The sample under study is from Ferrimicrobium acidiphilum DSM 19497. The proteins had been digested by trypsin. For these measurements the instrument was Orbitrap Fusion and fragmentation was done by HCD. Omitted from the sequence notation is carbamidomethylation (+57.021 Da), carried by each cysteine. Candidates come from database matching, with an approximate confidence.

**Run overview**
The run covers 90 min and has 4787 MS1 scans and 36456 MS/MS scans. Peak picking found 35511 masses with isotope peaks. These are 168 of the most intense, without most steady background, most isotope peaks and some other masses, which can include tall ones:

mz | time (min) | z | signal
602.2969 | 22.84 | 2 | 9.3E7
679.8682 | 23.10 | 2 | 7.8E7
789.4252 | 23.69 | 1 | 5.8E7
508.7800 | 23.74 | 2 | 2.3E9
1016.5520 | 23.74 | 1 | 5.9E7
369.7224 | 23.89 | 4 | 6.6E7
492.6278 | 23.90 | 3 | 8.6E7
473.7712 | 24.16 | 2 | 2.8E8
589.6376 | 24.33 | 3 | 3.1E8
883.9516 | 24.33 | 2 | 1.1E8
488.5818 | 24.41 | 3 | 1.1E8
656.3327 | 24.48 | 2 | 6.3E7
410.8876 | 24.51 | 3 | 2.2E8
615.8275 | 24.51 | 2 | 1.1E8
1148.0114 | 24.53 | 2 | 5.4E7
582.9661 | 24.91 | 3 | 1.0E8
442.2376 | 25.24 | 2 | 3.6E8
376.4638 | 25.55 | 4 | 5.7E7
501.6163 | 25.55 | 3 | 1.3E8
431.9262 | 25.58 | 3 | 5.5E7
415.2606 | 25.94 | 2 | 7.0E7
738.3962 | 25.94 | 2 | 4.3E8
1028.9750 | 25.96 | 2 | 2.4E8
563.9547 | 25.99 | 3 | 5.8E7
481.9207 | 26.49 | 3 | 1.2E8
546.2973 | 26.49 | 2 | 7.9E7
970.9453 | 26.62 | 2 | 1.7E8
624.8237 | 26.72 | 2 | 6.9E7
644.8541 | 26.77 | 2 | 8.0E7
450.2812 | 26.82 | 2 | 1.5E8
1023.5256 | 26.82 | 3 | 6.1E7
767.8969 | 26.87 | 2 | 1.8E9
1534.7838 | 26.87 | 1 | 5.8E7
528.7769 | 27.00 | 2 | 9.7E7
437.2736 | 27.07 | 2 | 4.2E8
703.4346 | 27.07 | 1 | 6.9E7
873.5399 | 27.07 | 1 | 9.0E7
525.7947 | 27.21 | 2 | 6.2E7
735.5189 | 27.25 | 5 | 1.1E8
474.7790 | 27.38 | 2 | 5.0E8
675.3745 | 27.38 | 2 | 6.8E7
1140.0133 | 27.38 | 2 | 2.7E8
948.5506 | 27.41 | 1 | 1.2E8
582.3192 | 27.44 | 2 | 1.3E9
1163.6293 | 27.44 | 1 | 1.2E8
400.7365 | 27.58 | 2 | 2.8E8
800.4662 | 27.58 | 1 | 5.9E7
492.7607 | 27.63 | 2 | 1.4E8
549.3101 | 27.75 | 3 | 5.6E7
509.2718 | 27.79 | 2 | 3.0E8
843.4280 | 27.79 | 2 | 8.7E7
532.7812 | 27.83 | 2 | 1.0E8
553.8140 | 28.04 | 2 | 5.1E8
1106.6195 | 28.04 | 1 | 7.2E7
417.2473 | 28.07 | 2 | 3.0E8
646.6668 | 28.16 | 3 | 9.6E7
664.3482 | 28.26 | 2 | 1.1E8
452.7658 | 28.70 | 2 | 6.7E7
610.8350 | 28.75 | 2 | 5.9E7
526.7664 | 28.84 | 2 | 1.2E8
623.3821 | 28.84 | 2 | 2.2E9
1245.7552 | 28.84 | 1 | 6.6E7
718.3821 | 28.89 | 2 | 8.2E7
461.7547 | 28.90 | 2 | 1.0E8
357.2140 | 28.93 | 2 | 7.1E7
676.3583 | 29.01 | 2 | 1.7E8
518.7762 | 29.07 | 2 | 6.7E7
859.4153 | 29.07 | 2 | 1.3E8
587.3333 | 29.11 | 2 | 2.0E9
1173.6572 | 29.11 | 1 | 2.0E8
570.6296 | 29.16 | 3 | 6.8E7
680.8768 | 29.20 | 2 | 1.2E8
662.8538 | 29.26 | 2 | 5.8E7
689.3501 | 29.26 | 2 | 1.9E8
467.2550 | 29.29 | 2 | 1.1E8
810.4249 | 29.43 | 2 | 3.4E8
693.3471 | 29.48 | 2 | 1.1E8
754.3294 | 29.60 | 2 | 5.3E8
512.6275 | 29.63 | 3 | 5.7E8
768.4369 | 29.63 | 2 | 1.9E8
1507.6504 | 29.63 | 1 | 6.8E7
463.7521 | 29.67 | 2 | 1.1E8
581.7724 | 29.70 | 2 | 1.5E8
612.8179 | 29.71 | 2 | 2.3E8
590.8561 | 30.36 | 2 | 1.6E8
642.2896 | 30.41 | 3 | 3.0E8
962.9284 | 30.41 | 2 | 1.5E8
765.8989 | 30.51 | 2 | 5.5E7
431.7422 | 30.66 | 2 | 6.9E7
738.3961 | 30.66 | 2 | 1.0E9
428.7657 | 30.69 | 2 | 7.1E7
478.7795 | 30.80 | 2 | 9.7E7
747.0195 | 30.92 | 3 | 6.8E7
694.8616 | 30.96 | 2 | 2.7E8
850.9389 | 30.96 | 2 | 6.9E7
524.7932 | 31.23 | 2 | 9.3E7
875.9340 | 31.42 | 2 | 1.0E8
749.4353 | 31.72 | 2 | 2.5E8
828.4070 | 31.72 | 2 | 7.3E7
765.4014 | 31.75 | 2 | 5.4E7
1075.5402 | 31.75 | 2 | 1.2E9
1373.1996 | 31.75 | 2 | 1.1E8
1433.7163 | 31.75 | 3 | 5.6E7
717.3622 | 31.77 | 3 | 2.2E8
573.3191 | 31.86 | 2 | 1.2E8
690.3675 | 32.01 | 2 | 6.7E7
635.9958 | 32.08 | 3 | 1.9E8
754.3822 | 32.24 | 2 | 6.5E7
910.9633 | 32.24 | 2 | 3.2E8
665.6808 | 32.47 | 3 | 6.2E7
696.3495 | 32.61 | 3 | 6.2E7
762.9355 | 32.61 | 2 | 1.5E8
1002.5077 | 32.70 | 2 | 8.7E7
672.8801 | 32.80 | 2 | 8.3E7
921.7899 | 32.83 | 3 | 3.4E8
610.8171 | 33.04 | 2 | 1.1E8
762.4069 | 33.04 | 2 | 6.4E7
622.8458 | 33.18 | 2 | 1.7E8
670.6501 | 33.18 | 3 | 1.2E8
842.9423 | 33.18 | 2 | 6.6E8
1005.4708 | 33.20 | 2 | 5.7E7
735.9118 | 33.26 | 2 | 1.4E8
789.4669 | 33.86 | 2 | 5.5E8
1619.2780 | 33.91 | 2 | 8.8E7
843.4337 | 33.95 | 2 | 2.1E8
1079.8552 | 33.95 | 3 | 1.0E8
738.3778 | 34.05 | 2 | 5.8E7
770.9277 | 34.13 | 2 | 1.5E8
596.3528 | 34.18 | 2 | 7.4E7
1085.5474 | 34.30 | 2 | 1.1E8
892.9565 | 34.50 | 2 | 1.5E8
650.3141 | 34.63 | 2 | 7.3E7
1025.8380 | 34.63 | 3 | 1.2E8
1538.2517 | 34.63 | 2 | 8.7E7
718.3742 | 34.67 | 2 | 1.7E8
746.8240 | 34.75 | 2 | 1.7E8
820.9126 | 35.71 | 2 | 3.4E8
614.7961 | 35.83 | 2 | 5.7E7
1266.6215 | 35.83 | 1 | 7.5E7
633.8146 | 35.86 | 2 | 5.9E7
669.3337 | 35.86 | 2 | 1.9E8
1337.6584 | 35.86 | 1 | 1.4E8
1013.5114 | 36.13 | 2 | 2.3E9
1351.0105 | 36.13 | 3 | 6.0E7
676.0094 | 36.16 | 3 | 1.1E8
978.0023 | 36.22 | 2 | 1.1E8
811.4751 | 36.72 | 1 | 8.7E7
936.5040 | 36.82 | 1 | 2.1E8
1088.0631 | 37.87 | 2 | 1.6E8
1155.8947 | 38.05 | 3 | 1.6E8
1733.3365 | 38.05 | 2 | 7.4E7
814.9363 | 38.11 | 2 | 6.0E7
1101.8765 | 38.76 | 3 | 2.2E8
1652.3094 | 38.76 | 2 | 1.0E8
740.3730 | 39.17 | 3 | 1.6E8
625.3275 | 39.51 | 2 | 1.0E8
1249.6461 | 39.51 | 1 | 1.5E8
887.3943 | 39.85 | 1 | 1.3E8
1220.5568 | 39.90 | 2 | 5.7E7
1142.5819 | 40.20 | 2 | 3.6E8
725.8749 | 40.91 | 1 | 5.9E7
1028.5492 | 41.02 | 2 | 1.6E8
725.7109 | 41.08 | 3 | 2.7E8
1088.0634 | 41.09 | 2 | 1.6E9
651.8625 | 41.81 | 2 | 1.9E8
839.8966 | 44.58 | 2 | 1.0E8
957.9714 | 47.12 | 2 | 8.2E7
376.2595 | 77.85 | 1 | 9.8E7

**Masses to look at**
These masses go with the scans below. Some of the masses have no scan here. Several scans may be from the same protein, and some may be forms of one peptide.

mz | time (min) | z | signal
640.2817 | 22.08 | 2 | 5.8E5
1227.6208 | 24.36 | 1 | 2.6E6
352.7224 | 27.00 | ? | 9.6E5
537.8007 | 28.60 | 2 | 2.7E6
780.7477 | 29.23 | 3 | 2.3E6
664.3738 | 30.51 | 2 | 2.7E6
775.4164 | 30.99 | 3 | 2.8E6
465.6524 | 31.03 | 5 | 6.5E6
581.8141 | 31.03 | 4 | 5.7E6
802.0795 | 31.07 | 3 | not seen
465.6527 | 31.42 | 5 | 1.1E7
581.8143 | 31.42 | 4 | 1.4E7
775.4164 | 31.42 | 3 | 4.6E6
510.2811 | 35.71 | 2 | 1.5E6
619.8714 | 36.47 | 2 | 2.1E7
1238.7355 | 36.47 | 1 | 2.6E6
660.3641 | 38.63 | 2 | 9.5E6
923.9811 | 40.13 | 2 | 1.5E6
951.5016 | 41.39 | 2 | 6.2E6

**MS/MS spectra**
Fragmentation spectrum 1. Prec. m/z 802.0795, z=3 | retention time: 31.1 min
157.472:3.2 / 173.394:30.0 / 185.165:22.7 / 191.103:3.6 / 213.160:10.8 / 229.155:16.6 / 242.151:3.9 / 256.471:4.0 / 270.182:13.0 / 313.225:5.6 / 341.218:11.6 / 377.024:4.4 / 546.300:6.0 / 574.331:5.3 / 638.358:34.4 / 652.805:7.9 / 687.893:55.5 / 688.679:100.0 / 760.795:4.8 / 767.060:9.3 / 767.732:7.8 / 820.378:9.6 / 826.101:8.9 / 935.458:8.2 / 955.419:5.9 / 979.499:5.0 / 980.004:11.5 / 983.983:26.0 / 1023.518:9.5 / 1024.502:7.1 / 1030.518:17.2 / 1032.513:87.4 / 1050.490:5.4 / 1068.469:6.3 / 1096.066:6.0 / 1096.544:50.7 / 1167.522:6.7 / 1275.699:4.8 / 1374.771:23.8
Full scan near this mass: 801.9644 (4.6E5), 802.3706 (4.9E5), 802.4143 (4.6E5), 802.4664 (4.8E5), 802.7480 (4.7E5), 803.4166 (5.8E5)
Best hit: LVGAPPGYVGYDEGGQLTEAVRR
Confidence: possible
Peak labels:
ion	m/z
a2	185.17
b2	213.16
b3	270.18
a4	313.23
b4	341.22
b7-H2O	574.33
y17++	935.46
y18++	983.98
y19++	1032.51
y21++	1096.54

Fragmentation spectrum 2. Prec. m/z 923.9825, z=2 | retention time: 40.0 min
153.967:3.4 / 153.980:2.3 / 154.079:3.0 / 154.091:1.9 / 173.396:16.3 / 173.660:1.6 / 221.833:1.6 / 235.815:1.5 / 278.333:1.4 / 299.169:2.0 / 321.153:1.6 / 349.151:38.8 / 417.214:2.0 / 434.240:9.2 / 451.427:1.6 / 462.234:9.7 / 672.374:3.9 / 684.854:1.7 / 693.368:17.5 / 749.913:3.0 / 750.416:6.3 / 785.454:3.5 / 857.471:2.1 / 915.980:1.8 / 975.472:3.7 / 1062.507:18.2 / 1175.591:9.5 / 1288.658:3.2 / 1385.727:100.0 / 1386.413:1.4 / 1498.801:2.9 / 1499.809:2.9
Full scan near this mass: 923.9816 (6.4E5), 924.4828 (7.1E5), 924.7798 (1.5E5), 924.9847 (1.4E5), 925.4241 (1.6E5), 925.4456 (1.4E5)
Best hit: YGQIPLLSQ(deam)QIEEATR
Confidence: possible
Could also be: YGQIPLLSQQ(deam)IEEATR - possible
Peak labels for the first candidate:
ion	m/z
int(GQI)	299.17
a3	321.15
b3	349.15
a4	434.24
b4	462.23
b6	672.37
y12-NH3++	684.85
y12++	693.37
y13++	749.91
b7	785.45
y8	975.47
y9	1062.51
y10	1175.59
y12	1385.73
y13	1498.80
y13 isotope	1499.81

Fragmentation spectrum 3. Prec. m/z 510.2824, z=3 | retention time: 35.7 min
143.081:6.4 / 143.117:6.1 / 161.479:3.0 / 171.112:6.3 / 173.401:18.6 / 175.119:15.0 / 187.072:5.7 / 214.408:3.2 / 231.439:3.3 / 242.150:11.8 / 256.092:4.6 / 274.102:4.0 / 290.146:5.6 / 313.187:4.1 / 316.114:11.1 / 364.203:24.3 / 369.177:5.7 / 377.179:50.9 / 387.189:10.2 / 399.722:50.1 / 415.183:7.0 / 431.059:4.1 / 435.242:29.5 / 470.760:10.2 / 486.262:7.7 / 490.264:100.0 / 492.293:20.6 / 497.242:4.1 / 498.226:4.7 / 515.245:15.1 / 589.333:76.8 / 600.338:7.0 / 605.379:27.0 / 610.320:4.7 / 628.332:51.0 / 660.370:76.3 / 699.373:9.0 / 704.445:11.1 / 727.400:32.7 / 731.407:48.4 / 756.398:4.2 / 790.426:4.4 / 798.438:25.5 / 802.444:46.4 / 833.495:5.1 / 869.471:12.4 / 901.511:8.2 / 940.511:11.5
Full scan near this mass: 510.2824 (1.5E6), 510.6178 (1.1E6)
Best hit: IQDSALVAAAVLSDR
Confidence: confident
Peak labels:
ion	m/z
int(AA)	143.08
int(VA-CO)	143.12
int(VA)	171.11
y1	175.12
b2	242.15
int(DSA-H2O)	256.09
int(DSA)	274.10
y2	290.15
int(VAAA)	313.19
y3	377.18
int(DSAL)	387.19
y4	490.26
b5-H2O	497.24
b5-NH3	498.23
b5	515.25
y5	589.33
a6	600.34
b6-H2O	610.32
b6	628.33
y6	660.37
y14-H2O++	699.37
b7	727.40
y7	731.41
b8	798.44
y8	802.44
b9	869.47
y9	901.51
b10	940.51

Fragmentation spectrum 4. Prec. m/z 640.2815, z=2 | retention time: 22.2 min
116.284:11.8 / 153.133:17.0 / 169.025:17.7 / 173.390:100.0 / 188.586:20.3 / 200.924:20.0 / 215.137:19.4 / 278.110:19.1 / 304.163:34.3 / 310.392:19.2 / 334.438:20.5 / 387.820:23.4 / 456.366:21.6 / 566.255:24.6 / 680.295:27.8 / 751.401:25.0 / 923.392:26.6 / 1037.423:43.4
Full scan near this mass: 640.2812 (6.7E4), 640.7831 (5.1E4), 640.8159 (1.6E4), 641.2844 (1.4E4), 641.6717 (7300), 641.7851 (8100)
Best hit: ELNDQNFDER
Confidence: confident
Peak labels:
ion	m/z
a2	215.14
y2	304.16
y4	566.26
y5	680.30
y7	923.39
y8	1037.42

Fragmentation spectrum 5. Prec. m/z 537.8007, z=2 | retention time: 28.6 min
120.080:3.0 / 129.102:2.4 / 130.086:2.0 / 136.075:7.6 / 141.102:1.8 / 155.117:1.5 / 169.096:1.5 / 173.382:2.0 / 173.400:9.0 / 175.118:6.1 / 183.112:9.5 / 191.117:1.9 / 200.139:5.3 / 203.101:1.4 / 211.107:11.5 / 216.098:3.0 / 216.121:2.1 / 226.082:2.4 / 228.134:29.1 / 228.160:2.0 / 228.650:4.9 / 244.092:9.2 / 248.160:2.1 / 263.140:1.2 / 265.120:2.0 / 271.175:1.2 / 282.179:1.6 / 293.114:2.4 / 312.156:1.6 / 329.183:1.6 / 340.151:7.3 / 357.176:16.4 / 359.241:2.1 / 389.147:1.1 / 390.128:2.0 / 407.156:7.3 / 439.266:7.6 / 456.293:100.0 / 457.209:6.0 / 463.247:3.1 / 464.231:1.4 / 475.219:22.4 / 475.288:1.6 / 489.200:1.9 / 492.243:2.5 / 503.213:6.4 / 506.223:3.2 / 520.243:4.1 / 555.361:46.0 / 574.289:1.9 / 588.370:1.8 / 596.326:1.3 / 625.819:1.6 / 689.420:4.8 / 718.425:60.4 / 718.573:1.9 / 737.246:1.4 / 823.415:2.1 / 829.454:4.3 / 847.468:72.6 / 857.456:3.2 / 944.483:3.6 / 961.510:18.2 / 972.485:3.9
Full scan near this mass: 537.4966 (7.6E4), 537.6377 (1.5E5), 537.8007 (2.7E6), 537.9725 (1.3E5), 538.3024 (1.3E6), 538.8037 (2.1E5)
Best hit: LNEYVPALR
Confidence: confident
Peak labels:
ion	m/z
Imm-Y	136.08
int(PA-CO)	141.10
int(PA)	169.10
y1	175.12
a2	200.14
b2-NH3	211.11
int(NE-CO)	216.10
int(NE-H2O)	226.08
b2	228.13
y4++	228.65
int(NE)	244.09
int(YV)	263.14
int(EY-CO)	265.12
y2-NH3	271.18
int(PAL)	282.18
int(EY)	293.11
a3	329.18
b3-NH3	340.15
b3	357.18
y3	359.24
int(NEY-H2O)	389.15
int(NEY)	407.16
y4-NH3	439.27
y4	456.29
a4	492.24
b4-NH3	503.21
int(NEYV)	506.22
b4	520.24
y5	555.36
y6	718.43
y7-H2O	829.45
y7	847.47
y8-NH3	944.48
y8	961.51

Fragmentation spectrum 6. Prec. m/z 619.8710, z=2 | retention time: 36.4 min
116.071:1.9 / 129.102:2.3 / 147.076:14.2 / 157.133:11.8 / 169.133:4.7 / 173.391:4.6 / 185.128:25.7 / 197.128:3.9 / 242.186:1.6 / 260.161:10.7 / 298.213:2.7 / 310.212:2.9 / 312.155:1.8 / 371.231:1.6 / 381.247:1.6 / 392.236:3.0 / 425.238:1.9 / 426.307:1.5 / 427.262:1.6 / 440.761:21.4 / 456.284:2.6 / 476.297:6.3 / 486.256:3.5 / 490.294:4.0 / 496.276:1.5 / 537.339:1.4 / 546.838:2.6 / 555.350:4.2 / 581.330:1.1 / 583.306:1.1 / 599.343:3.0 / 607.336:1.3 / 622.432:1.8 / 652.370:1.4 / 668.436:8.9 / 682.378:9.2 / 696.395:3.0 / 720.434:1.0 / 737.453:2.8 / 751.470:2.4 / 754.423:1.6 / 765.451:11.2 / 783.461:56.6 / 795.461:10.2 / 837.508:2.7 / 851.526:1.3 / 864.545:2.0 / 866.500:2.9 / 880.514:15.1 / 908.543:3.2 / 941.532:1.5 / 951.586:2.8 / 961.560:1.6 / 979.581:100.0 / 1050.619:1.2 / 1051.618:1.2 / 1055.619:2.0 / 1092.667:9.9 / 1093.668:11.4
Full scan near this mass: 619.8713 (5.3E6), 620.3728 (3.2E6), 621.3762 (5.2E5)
Best hit: ALLKELDPVLAG
Confidence: confident
Peak labels:
ion	m/z
y2	147.08
a2	157.13
int(PV-CO)	169.13
b2	185.13
int(PV)	197.13
int(LK)	242.19
y3	260.16
b3	298.21
int(PVL)	310.21
int(DPV)	312.16
int(LKE)	371.23
int(PVLA)	381.25
b7++	392.24
int(LDPV)	425.24
b4	426.31
b8++	440.76
y5	456.28
int(KELD)	486.26
b9++	490.29
b5-H2O	537.34
b10++	546.84
b5	555.35
b6	668.44
b7-H2O	765.45
b7	783.46
b8	880.51
y9	941.53
a9	951.59
b9	979.58
b10	1092.67
b10 isotope	1093.67

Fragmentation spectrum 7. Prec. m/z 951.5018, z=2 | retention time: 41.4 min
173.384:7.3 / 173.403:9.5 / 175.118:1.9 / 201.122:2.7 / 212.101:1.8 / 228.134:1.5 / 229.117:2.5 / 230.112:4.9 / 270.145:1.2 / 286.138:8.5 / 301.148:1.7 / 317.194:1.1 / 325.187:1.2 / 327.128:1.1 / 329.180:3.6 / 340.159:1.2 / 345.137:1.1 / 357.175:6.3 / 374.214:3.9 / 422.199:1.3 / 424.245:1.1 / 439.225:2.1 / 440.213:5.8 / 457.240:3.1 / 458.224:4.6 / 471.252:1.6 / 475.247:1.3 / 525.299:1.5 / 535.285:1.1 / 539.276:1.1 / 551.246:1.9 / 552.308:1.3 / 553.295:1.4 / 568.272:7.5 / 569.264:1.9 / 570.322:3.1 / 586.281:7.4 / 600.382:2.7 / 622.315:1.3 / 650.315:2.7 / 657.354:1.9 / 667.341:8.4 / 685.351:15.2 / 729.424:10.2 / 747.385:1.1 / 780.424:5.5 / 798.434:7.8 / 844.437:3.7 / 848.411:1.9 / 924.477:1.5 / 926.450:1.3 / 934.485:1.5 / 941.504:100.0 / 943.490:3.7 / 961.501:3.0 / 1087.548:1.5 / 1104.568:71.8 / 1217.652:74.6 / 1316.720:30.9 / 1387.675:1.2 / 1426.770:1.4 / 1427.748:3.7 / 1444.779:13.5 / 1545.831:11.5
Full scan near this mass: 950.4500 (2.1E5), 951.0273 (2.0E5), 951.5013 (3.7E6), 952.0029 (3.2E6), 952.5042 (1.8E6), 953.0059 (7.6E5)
Best hit: DLGATQVLYPDELLGAAR
Confidence: confident
Peak labels:
ion	m/z
y1	175.12
a2	201.12
int(TQ-H2O)	212.10
int(QV)	228.13
b2	229.12
int(TQ)	230.11
b3	286.14
int(ATQ)	301.15
y3	317.19
a4	329.18
b4	357.18
y4	374.21
b5-H2O	440.21
b5	458.22
y9++	471.25
b6-H2O	568.27
b6	586.28
y6	600.38
a7	657.35
b7-H2O	667.34
b7	685.35
y7	729.42
b8-H2O	780.42
b8	798.43
y9-NH3	924.48
y9	941.50
b9-H2O	943.49
b9	961.50
y10-NH3	1087.55
y10	1104.57
y11	1217.65
y12	1316.72
y13-H2O	1426.77
y13-NH3	1427.75
y13	1444.78
y14	1545.83

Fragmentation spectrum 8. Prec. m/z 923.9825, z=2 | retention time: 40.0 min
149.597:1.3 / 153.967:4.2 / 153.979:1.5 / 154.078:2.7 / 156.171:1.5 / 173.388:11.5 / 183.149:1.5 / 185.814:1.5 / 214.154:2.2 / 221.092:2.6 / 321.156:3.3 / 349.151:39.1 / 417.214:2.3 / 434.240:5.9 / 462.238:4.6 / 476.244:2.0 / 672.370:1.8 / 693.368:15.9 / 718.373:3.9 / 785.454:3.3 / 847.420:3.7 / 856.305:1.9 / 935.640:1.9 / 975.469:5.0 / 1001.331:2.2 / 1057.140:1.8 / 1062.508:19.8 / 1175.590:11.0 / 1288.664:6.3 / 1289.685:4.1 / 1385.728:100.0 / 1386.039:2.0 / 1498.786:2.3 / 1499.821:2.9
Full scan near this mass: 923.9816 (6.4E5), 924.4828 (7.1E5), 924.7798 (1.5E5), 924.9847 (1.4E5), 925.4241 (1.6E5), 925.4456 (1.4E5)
Best hit: YGQIPLLSQQ(deam)IEEATR
Confidence: probable
Could also be: YGQIPLLSQ(deam)QIEEATR - unlikely
Peak labels for the first candidate:
ion	m/z
b2	221.09
a3	321.16
b3	349.15
a4	434.24
b4	462.24
y4	476.24
b6	672.37
y12++	693.37
y6	718.37
b7	785.45
y7	847.42
y8	975.47
y9	1062.51
y10	1175.59
y11	1288.66
y12	1385.73

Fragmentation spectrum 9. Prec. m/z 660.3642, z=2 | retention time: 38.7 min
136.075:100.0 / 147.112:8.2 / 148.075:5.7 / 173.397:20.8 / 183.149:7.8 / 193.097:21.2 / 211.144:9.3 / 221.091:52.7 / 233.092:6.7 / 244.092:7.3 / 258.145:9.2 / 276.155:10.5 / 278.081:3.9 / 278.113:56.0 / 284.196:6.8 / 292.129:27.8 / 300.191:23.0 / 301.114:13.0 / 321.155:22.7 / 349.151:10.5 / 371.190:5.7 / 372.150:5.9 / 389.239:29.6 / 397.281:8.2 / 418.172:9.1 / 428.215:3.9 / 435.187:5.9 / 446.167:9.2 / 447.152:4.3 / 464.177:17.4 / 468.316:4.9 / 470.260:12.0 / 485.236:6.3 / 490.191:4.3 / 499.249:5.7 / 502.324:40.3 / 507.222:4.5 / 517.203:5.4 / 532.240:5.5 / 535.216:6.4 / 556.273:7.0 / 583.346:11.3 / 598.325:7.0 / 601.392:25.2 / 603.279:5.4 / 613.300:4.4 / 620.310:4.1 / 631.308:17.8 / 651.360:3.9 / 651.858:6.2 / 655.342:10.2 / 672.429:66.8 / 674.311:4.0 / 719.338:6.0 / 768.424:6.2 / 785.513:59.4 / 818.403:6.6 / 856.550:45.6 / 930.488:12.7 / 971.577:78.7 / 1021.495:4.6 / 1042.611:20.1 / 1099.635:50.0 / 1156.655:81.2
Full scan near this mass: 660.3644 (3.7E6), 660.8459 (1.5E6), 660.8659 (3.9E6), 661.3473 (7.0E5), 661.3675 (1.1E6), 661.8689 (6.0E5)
Best hit: YGGADALAVILEK
Confidence: confident
Peak labels:
ion	m/z
Imm-Y	136.08
y1	147.11
a2	193.10
b2	221.09
int(GAD)	244.09
y2-H2O	258.15
y2	276.16
b3	278.11
int(LAV)	284.20
int(GGAD)	301.11
a4	321.16
b4	349.15
int(ADAL)	371.19
y3	389.24
int(LAVI)	397.28
b5-H2O	446.17
b5	464.18
y4	502.32
a6	507.22
b6-H2O	517.20
b6	535.22
y5	601.39
p-H2O++	651.36
p-H2O++ isotope	651.86
y6	672.43
b8	719.34
y7	785.51
b9	818.40
y8	856.55
y9	971.58
y10	1042.61
y11	1099.64
y12	1156.66

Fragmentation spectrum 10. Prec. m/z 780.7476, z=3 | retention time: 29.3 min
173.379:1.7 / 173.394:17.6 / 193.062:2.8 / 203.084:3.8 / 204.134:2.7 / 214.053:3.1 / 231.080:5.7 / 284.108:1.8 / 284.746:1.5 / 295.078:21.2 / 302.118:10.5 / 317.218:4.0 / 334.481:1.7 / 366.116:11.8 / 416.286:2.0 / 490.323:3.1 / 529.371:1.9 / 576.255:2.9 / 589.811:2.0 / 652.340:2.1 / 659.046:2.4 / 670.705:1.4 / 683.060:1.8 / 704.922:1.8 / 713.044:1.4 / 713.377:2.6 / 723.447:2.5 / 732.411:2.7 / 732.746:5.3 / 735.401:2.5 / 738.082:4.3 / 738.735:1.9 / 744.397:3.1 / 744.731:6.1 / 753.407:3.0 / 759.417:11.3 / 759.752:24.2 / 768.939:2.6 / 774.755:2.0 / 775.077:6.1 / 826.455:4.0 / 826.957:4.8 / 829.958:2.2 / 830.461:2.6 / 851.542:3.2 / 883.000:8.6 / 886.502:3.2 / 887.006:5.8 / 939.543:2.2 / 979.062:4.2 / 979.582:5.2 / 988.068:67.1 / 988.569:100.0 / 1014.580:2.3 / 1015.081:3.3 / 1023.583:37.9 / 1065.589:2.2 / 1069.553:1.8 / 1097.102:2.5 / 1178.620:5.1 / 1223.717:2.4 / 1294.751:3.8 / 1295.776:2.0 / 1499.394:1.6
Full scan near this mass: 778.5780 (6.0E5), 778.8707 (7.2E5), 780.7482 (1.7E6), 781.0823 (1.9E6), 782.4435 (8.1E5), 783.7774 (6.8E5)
Best hit: M(ox)M(ox)APILDEIAEDKKGHLVIGK
Confidence: confident
Peak labels:
ion	m/z
y2	204.13
b2-CH4SO	231.08
b2	295.08
b3-CH4SO	302.12
y3	317.22
b3	366.12
y4	416.29
y9++	490.32
y5	529.37
b5	576.26
y18+++	659.05
y7	723.45
p-CH4SO+++	759.42
p-CH4SO+++ isotope	759.75
y14++	768.94
p-H2O+++	774.76
p-NH3+++	775.08
y15++	826.46
y15++ isotope	826.96
y8	851.54
y16++	883.00
y17++	939.54
y18-H2O++	979.06
y18++	988.07
y18++ isotope	988.57
y19-H2O++	1014.58
y19-NH3++	1015.08
y19++	1023.58
y20++	1097.10
y11	1223.72
y12	1294.75

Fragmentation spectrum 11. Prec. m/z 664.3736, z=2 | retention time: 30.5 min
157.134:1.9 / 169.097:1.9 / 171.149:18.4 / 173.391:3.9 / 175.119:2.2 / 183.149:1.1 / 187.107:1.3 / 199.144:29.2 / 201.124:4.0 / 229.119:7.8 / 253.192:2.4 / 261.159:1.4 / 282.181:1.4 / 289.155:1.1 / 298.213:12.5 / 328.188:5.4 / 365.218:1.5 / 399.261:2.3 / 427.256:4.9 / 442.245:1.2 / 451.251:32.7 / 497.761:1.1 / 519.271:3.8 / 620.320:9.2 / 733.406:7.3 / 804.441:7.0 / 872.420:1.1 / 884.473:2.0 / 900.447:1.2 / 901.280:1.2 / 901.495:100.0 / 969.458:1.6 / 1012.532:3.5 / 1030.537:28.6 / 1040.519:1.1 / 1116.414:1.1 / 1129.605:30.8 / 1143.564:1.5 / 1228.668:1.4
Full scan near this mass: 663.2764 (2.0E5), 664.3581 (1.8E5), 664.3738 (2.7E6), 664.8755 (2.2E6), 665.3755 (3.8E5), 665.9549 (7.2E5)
Best hit: VVVEPALTCAIR
Confidence: confident
Peak labels:
ion	m/z
int(PA)	169.10
a2	171.15
y1	175.12
b2	199.14
int(VE-CO)	201.12
int(VE)	229.12
int(PAL)	282.18
b3	298.21
int(VVE)	328.19
a4	399.26
b4	427.26
y8-H2O++	442.25
y8++	451.25
y4	519.27
y5	620.32
y6	733.41
y7	804.44
y8-NH3	884.47
y8	901.50
y9-H2O	1012.53
y9	1030.54
y10	1129.61
y11	1228.67

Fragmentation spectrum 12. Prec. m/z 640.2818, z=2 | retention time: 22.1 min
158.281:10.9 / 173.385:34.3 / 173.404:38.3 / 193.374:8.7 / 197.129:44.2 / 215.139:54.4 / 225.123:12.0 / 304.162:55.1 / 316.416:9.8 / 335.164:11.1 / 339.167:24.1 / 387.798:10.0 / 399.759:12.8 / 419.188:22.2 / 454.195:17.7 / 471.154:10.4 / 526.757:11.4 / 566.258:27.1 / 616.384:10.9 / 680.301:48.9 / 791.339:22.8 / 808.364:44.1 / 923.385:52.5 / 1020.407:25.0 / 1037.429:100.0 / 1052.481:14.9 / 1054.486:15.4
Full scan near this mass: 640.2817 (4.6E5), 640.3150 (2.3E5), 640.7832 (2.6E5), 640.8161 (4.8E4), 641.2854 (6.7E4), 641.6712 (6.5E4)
The same precursor as scan 4 and at about the same time. The peaks in common include scan 4's y2, y4, y5, y7 and y8.
Best hit: ELNDQNFDER
Confidence: confident
Peak labels:
ion	m/z
a2	215.14
b2-H2O	225.12
y2	304.16
b3-H2O	339.17
y3	419.19
b4-H2O	454.20
y4	566.26
y5	680.30
y6-NH3	791.34
y6	808.36
y7	923.39
y8-NH3	1020.41
y8	1037.43

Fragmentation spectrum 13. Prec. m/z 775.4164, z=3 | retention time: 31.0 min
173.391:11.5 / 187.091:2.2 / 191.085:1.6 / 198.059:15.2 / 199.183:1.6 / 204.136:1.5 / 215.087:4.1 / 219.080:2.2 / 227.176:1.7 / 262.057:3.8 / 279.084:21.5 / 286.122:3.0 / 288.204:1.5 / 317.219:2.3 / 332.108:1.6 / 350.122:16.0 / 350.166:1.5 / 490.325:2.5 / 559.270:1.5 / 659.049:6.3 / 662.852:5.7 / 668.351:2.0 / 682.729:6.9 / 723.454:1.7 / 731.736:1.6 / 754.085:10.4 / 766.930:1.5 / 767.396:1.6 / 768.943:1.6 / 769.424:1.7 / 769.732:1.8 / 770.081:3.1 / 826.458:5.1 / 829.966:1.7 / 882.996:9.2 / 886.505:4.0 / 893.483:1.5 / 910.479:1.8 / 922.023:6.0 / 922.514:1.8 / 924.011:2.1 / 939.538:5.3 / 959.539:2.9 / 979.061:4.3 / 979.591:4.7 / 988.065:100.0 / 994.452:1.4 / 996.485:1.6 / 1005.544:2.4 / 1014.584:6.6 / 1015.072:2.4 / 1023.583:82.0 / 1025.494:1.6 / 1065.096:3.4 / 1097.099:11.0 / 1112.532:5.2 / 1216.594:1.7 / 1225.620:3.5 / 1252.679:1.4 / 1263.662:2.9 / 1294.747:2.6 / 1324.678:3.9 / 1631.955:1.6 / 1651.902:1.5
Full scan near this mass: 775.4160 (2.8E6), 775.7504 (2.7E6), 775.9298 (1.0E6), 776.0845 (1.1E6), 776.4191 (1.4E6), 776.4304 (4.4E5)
Relative to scan 10, the neutral mass is about 15.99 Da lighter. Recurring here: scan 10's y14++, y15++, y16++, y17++, y18++, y18+++, y19++ and y20++. Moved by the same mass: that scan's b2 to 279.08, b3 to 350.12.
Best hit: MM(ox)APILDEIAEDKKGHLVIGK
Confidence: probable
Peak labels:
ion	m/z
int(M(ox)A-CO)	191.09
int(IL-CO)	199.18
y2	204.14
b2-CH4SO	215.09
int(M(ox)A)	219.08
int(IL)	227.18
b2	279.08
b3-CH4SO	286.12
y3	317.22
b3-H2O	332.11
b3	350.12
y9++	490.33
y18+++	659.05
y19+++	682.73
y7	723.45
y20+++	731.74
p-CH4SO+++	754.09
y14++	768.94
y15++	826.46
y16++	883.00
y17++	939.54
y18-H2O++	979.06
y18++	988.07
y19-H2O++	1014.58
y19-NH3++	1015.07
y19++	1023.58
y20++	1097.10
y12	1294.75
y15	1651.90

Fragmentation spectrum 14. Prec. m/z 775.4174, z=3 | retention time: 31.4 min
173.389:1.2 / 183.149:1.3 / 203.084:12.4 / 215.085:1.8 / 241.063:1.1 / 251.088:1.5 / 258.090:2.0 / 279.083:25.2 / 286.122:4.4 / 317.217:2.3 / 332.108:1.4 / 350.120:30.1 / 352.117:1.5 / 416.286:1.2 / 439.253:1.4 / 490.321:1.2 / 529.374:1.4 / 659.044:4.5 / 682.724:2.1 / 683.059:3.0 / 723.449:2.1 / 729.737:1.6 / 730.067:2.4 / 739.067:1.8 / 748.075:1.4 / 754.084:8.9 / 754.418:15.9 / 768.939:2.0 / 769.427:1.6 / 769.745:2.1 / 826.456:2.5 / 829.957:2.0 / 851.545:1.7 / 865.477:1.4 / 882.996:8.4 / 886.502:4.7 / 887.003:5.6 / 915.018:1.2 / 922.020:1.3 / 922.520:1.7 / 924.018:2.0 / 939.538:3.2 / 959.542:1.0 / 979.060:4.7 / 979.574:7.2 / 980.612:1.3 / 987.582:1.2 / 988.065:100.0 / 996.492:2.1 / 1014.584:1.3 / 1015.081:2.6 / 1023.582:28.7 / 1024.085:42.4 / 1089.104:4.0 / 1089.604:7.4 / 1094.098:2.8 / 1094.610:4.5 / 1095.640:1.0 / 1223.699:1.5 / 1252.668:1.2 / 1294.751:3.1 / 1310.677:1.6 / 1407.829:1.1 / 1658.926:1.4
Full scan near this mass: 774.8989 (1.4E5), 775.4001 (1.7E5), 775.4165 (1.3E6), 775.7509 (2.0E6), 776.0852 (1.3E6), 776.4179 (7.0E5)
Same precursor as scan 13 and at about the same time. A modification may sit on another residue here, which would move the fragments between the two sites. Shared peaks include that scan's y14++, y15++, y16++, y17++, y18++, y18+++, y19++ and y19+++.
Best hit: M(ox)MAPILDEIAEDKKGHLVIGK
Confidence: probable
Could also be: MM(ox)APILDEIAEDKKGHLVIGK - unlikely
Peak labels for the first candidate:
ion	m/z
int(MA)	203.08
b2-CH4SO	215.09
a2	251.09
b2	279.08
b3-CH4SO	286.12
y3	317.22
b3-H2O	332.11
b3	350.12
y4	416.29
int(PILD)	439.25
y9++	490.32
y5	529.37
y18+++	659.04
y19+++	682.72
y19+++ isotope	683.06
y7	723.45
p-CH4SO+++	754.08
p-CH4SO+++ isotope	754.42
y14++	768.94
p-NH3+++	769.75
y15++	826.46
y8	851.55
y16++	883.00
y17++	939.54
y18-H2O++	979.06
y18++	988.07
y19-H2O++	1014.58
y19-H2O++ isotope	1015.08
y19++	1023.58
y19++ isotope	1024.09
y20++	1089.10
y20++ isotope	1089.60
y11	1223.70
y12	1294.75
y13	1407.83

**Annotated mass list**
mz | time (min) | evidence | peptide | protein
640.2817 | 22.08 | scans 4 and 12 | ELNDQNFDER | trxA2
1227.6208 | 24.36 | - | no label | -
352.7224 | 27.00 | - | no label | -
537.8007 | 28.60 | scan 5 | LNEYVPALR | D-arabitol-phosphate dehydrogenase (A0A0D8FX06)
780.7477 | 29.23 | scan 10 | M(ox)M(ox)APILDEIAEDKKGHLVIGK | trxA2
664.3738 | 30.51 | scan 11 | VVVEPALTCAIR | D-arabitol-phosphate dehydrogenase (A0A0D8FX06)
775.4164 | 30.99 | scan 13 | MM(ox)APILDEIAEDKKGHLVIGK | trxA2
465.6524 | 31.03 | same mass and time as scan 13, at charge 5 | MM(ox)APILDEIAEDKKGHLVIGK | trxA2
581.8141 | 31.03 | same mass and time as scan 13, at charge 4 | MM(ox)APILDEIAEDKKGHLVIGK | trxA2
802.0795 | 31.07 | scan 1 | LVGAPPGYVGYDEGGQLTEAVRR (uncertain) | clpB, if the peptide is right
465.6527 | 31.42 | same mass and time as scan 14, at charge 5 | M(ox)MAPILDEIAEDKKGHLVIGK (site uncertain) | trxA2
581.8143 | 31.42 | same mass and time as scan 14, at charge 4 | M(ox)MAPILDEIAEDKKGHLVIGK (site uncertain) | trxA2
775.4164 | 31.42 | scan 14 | M(ox)MAPILDEIAEDKKGHLVIGK (site uncertain) | trxA2
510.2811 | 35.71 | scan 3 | IQDSALVAAAVLSDR | clpB
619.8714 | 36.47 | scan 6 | ALLKELDPVLAG | trxA2
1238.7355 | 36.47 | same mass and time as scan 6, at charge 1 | ALLKELDPVLAG | trxA2
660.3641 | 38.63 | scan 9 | YGGADALAVILEK | Uncharacterized protein (A0A0D8FUC7)
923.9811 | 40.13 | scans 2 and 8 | YGQIPLLSQQ(deam)IEEATR (site uncertain) | clpB
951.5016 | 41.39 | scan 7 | DLGATQVLYPDELLGAAR | D-arabitol-phosphate dehydrogenase (A0A0D8FX06)

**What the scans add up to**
- Scans 2, 3 and 8: 2 peptides of Chaperone protein ClpB (clpB, A0A0D8FVV8). These scans cover residues 353-367 and 491-506 of its 826 residues. Scan 1 may belong here too.
- Scans 4, 6, 10, 12, 13 and 14: 3 peptides of Thioredoxin (trxA2, A0A0D8FT52). These scans cover residues 7-16, 38-58 and 99-110 of its 110 residues.
- Scans 5, 7 and 11: 3 peptides of D-arabitol-phosphate dehydrogenase (FEAC_14390, A0A0D8FX06). These scans cover residues 100-111, 237-254 and 372-380 of its 406 residues.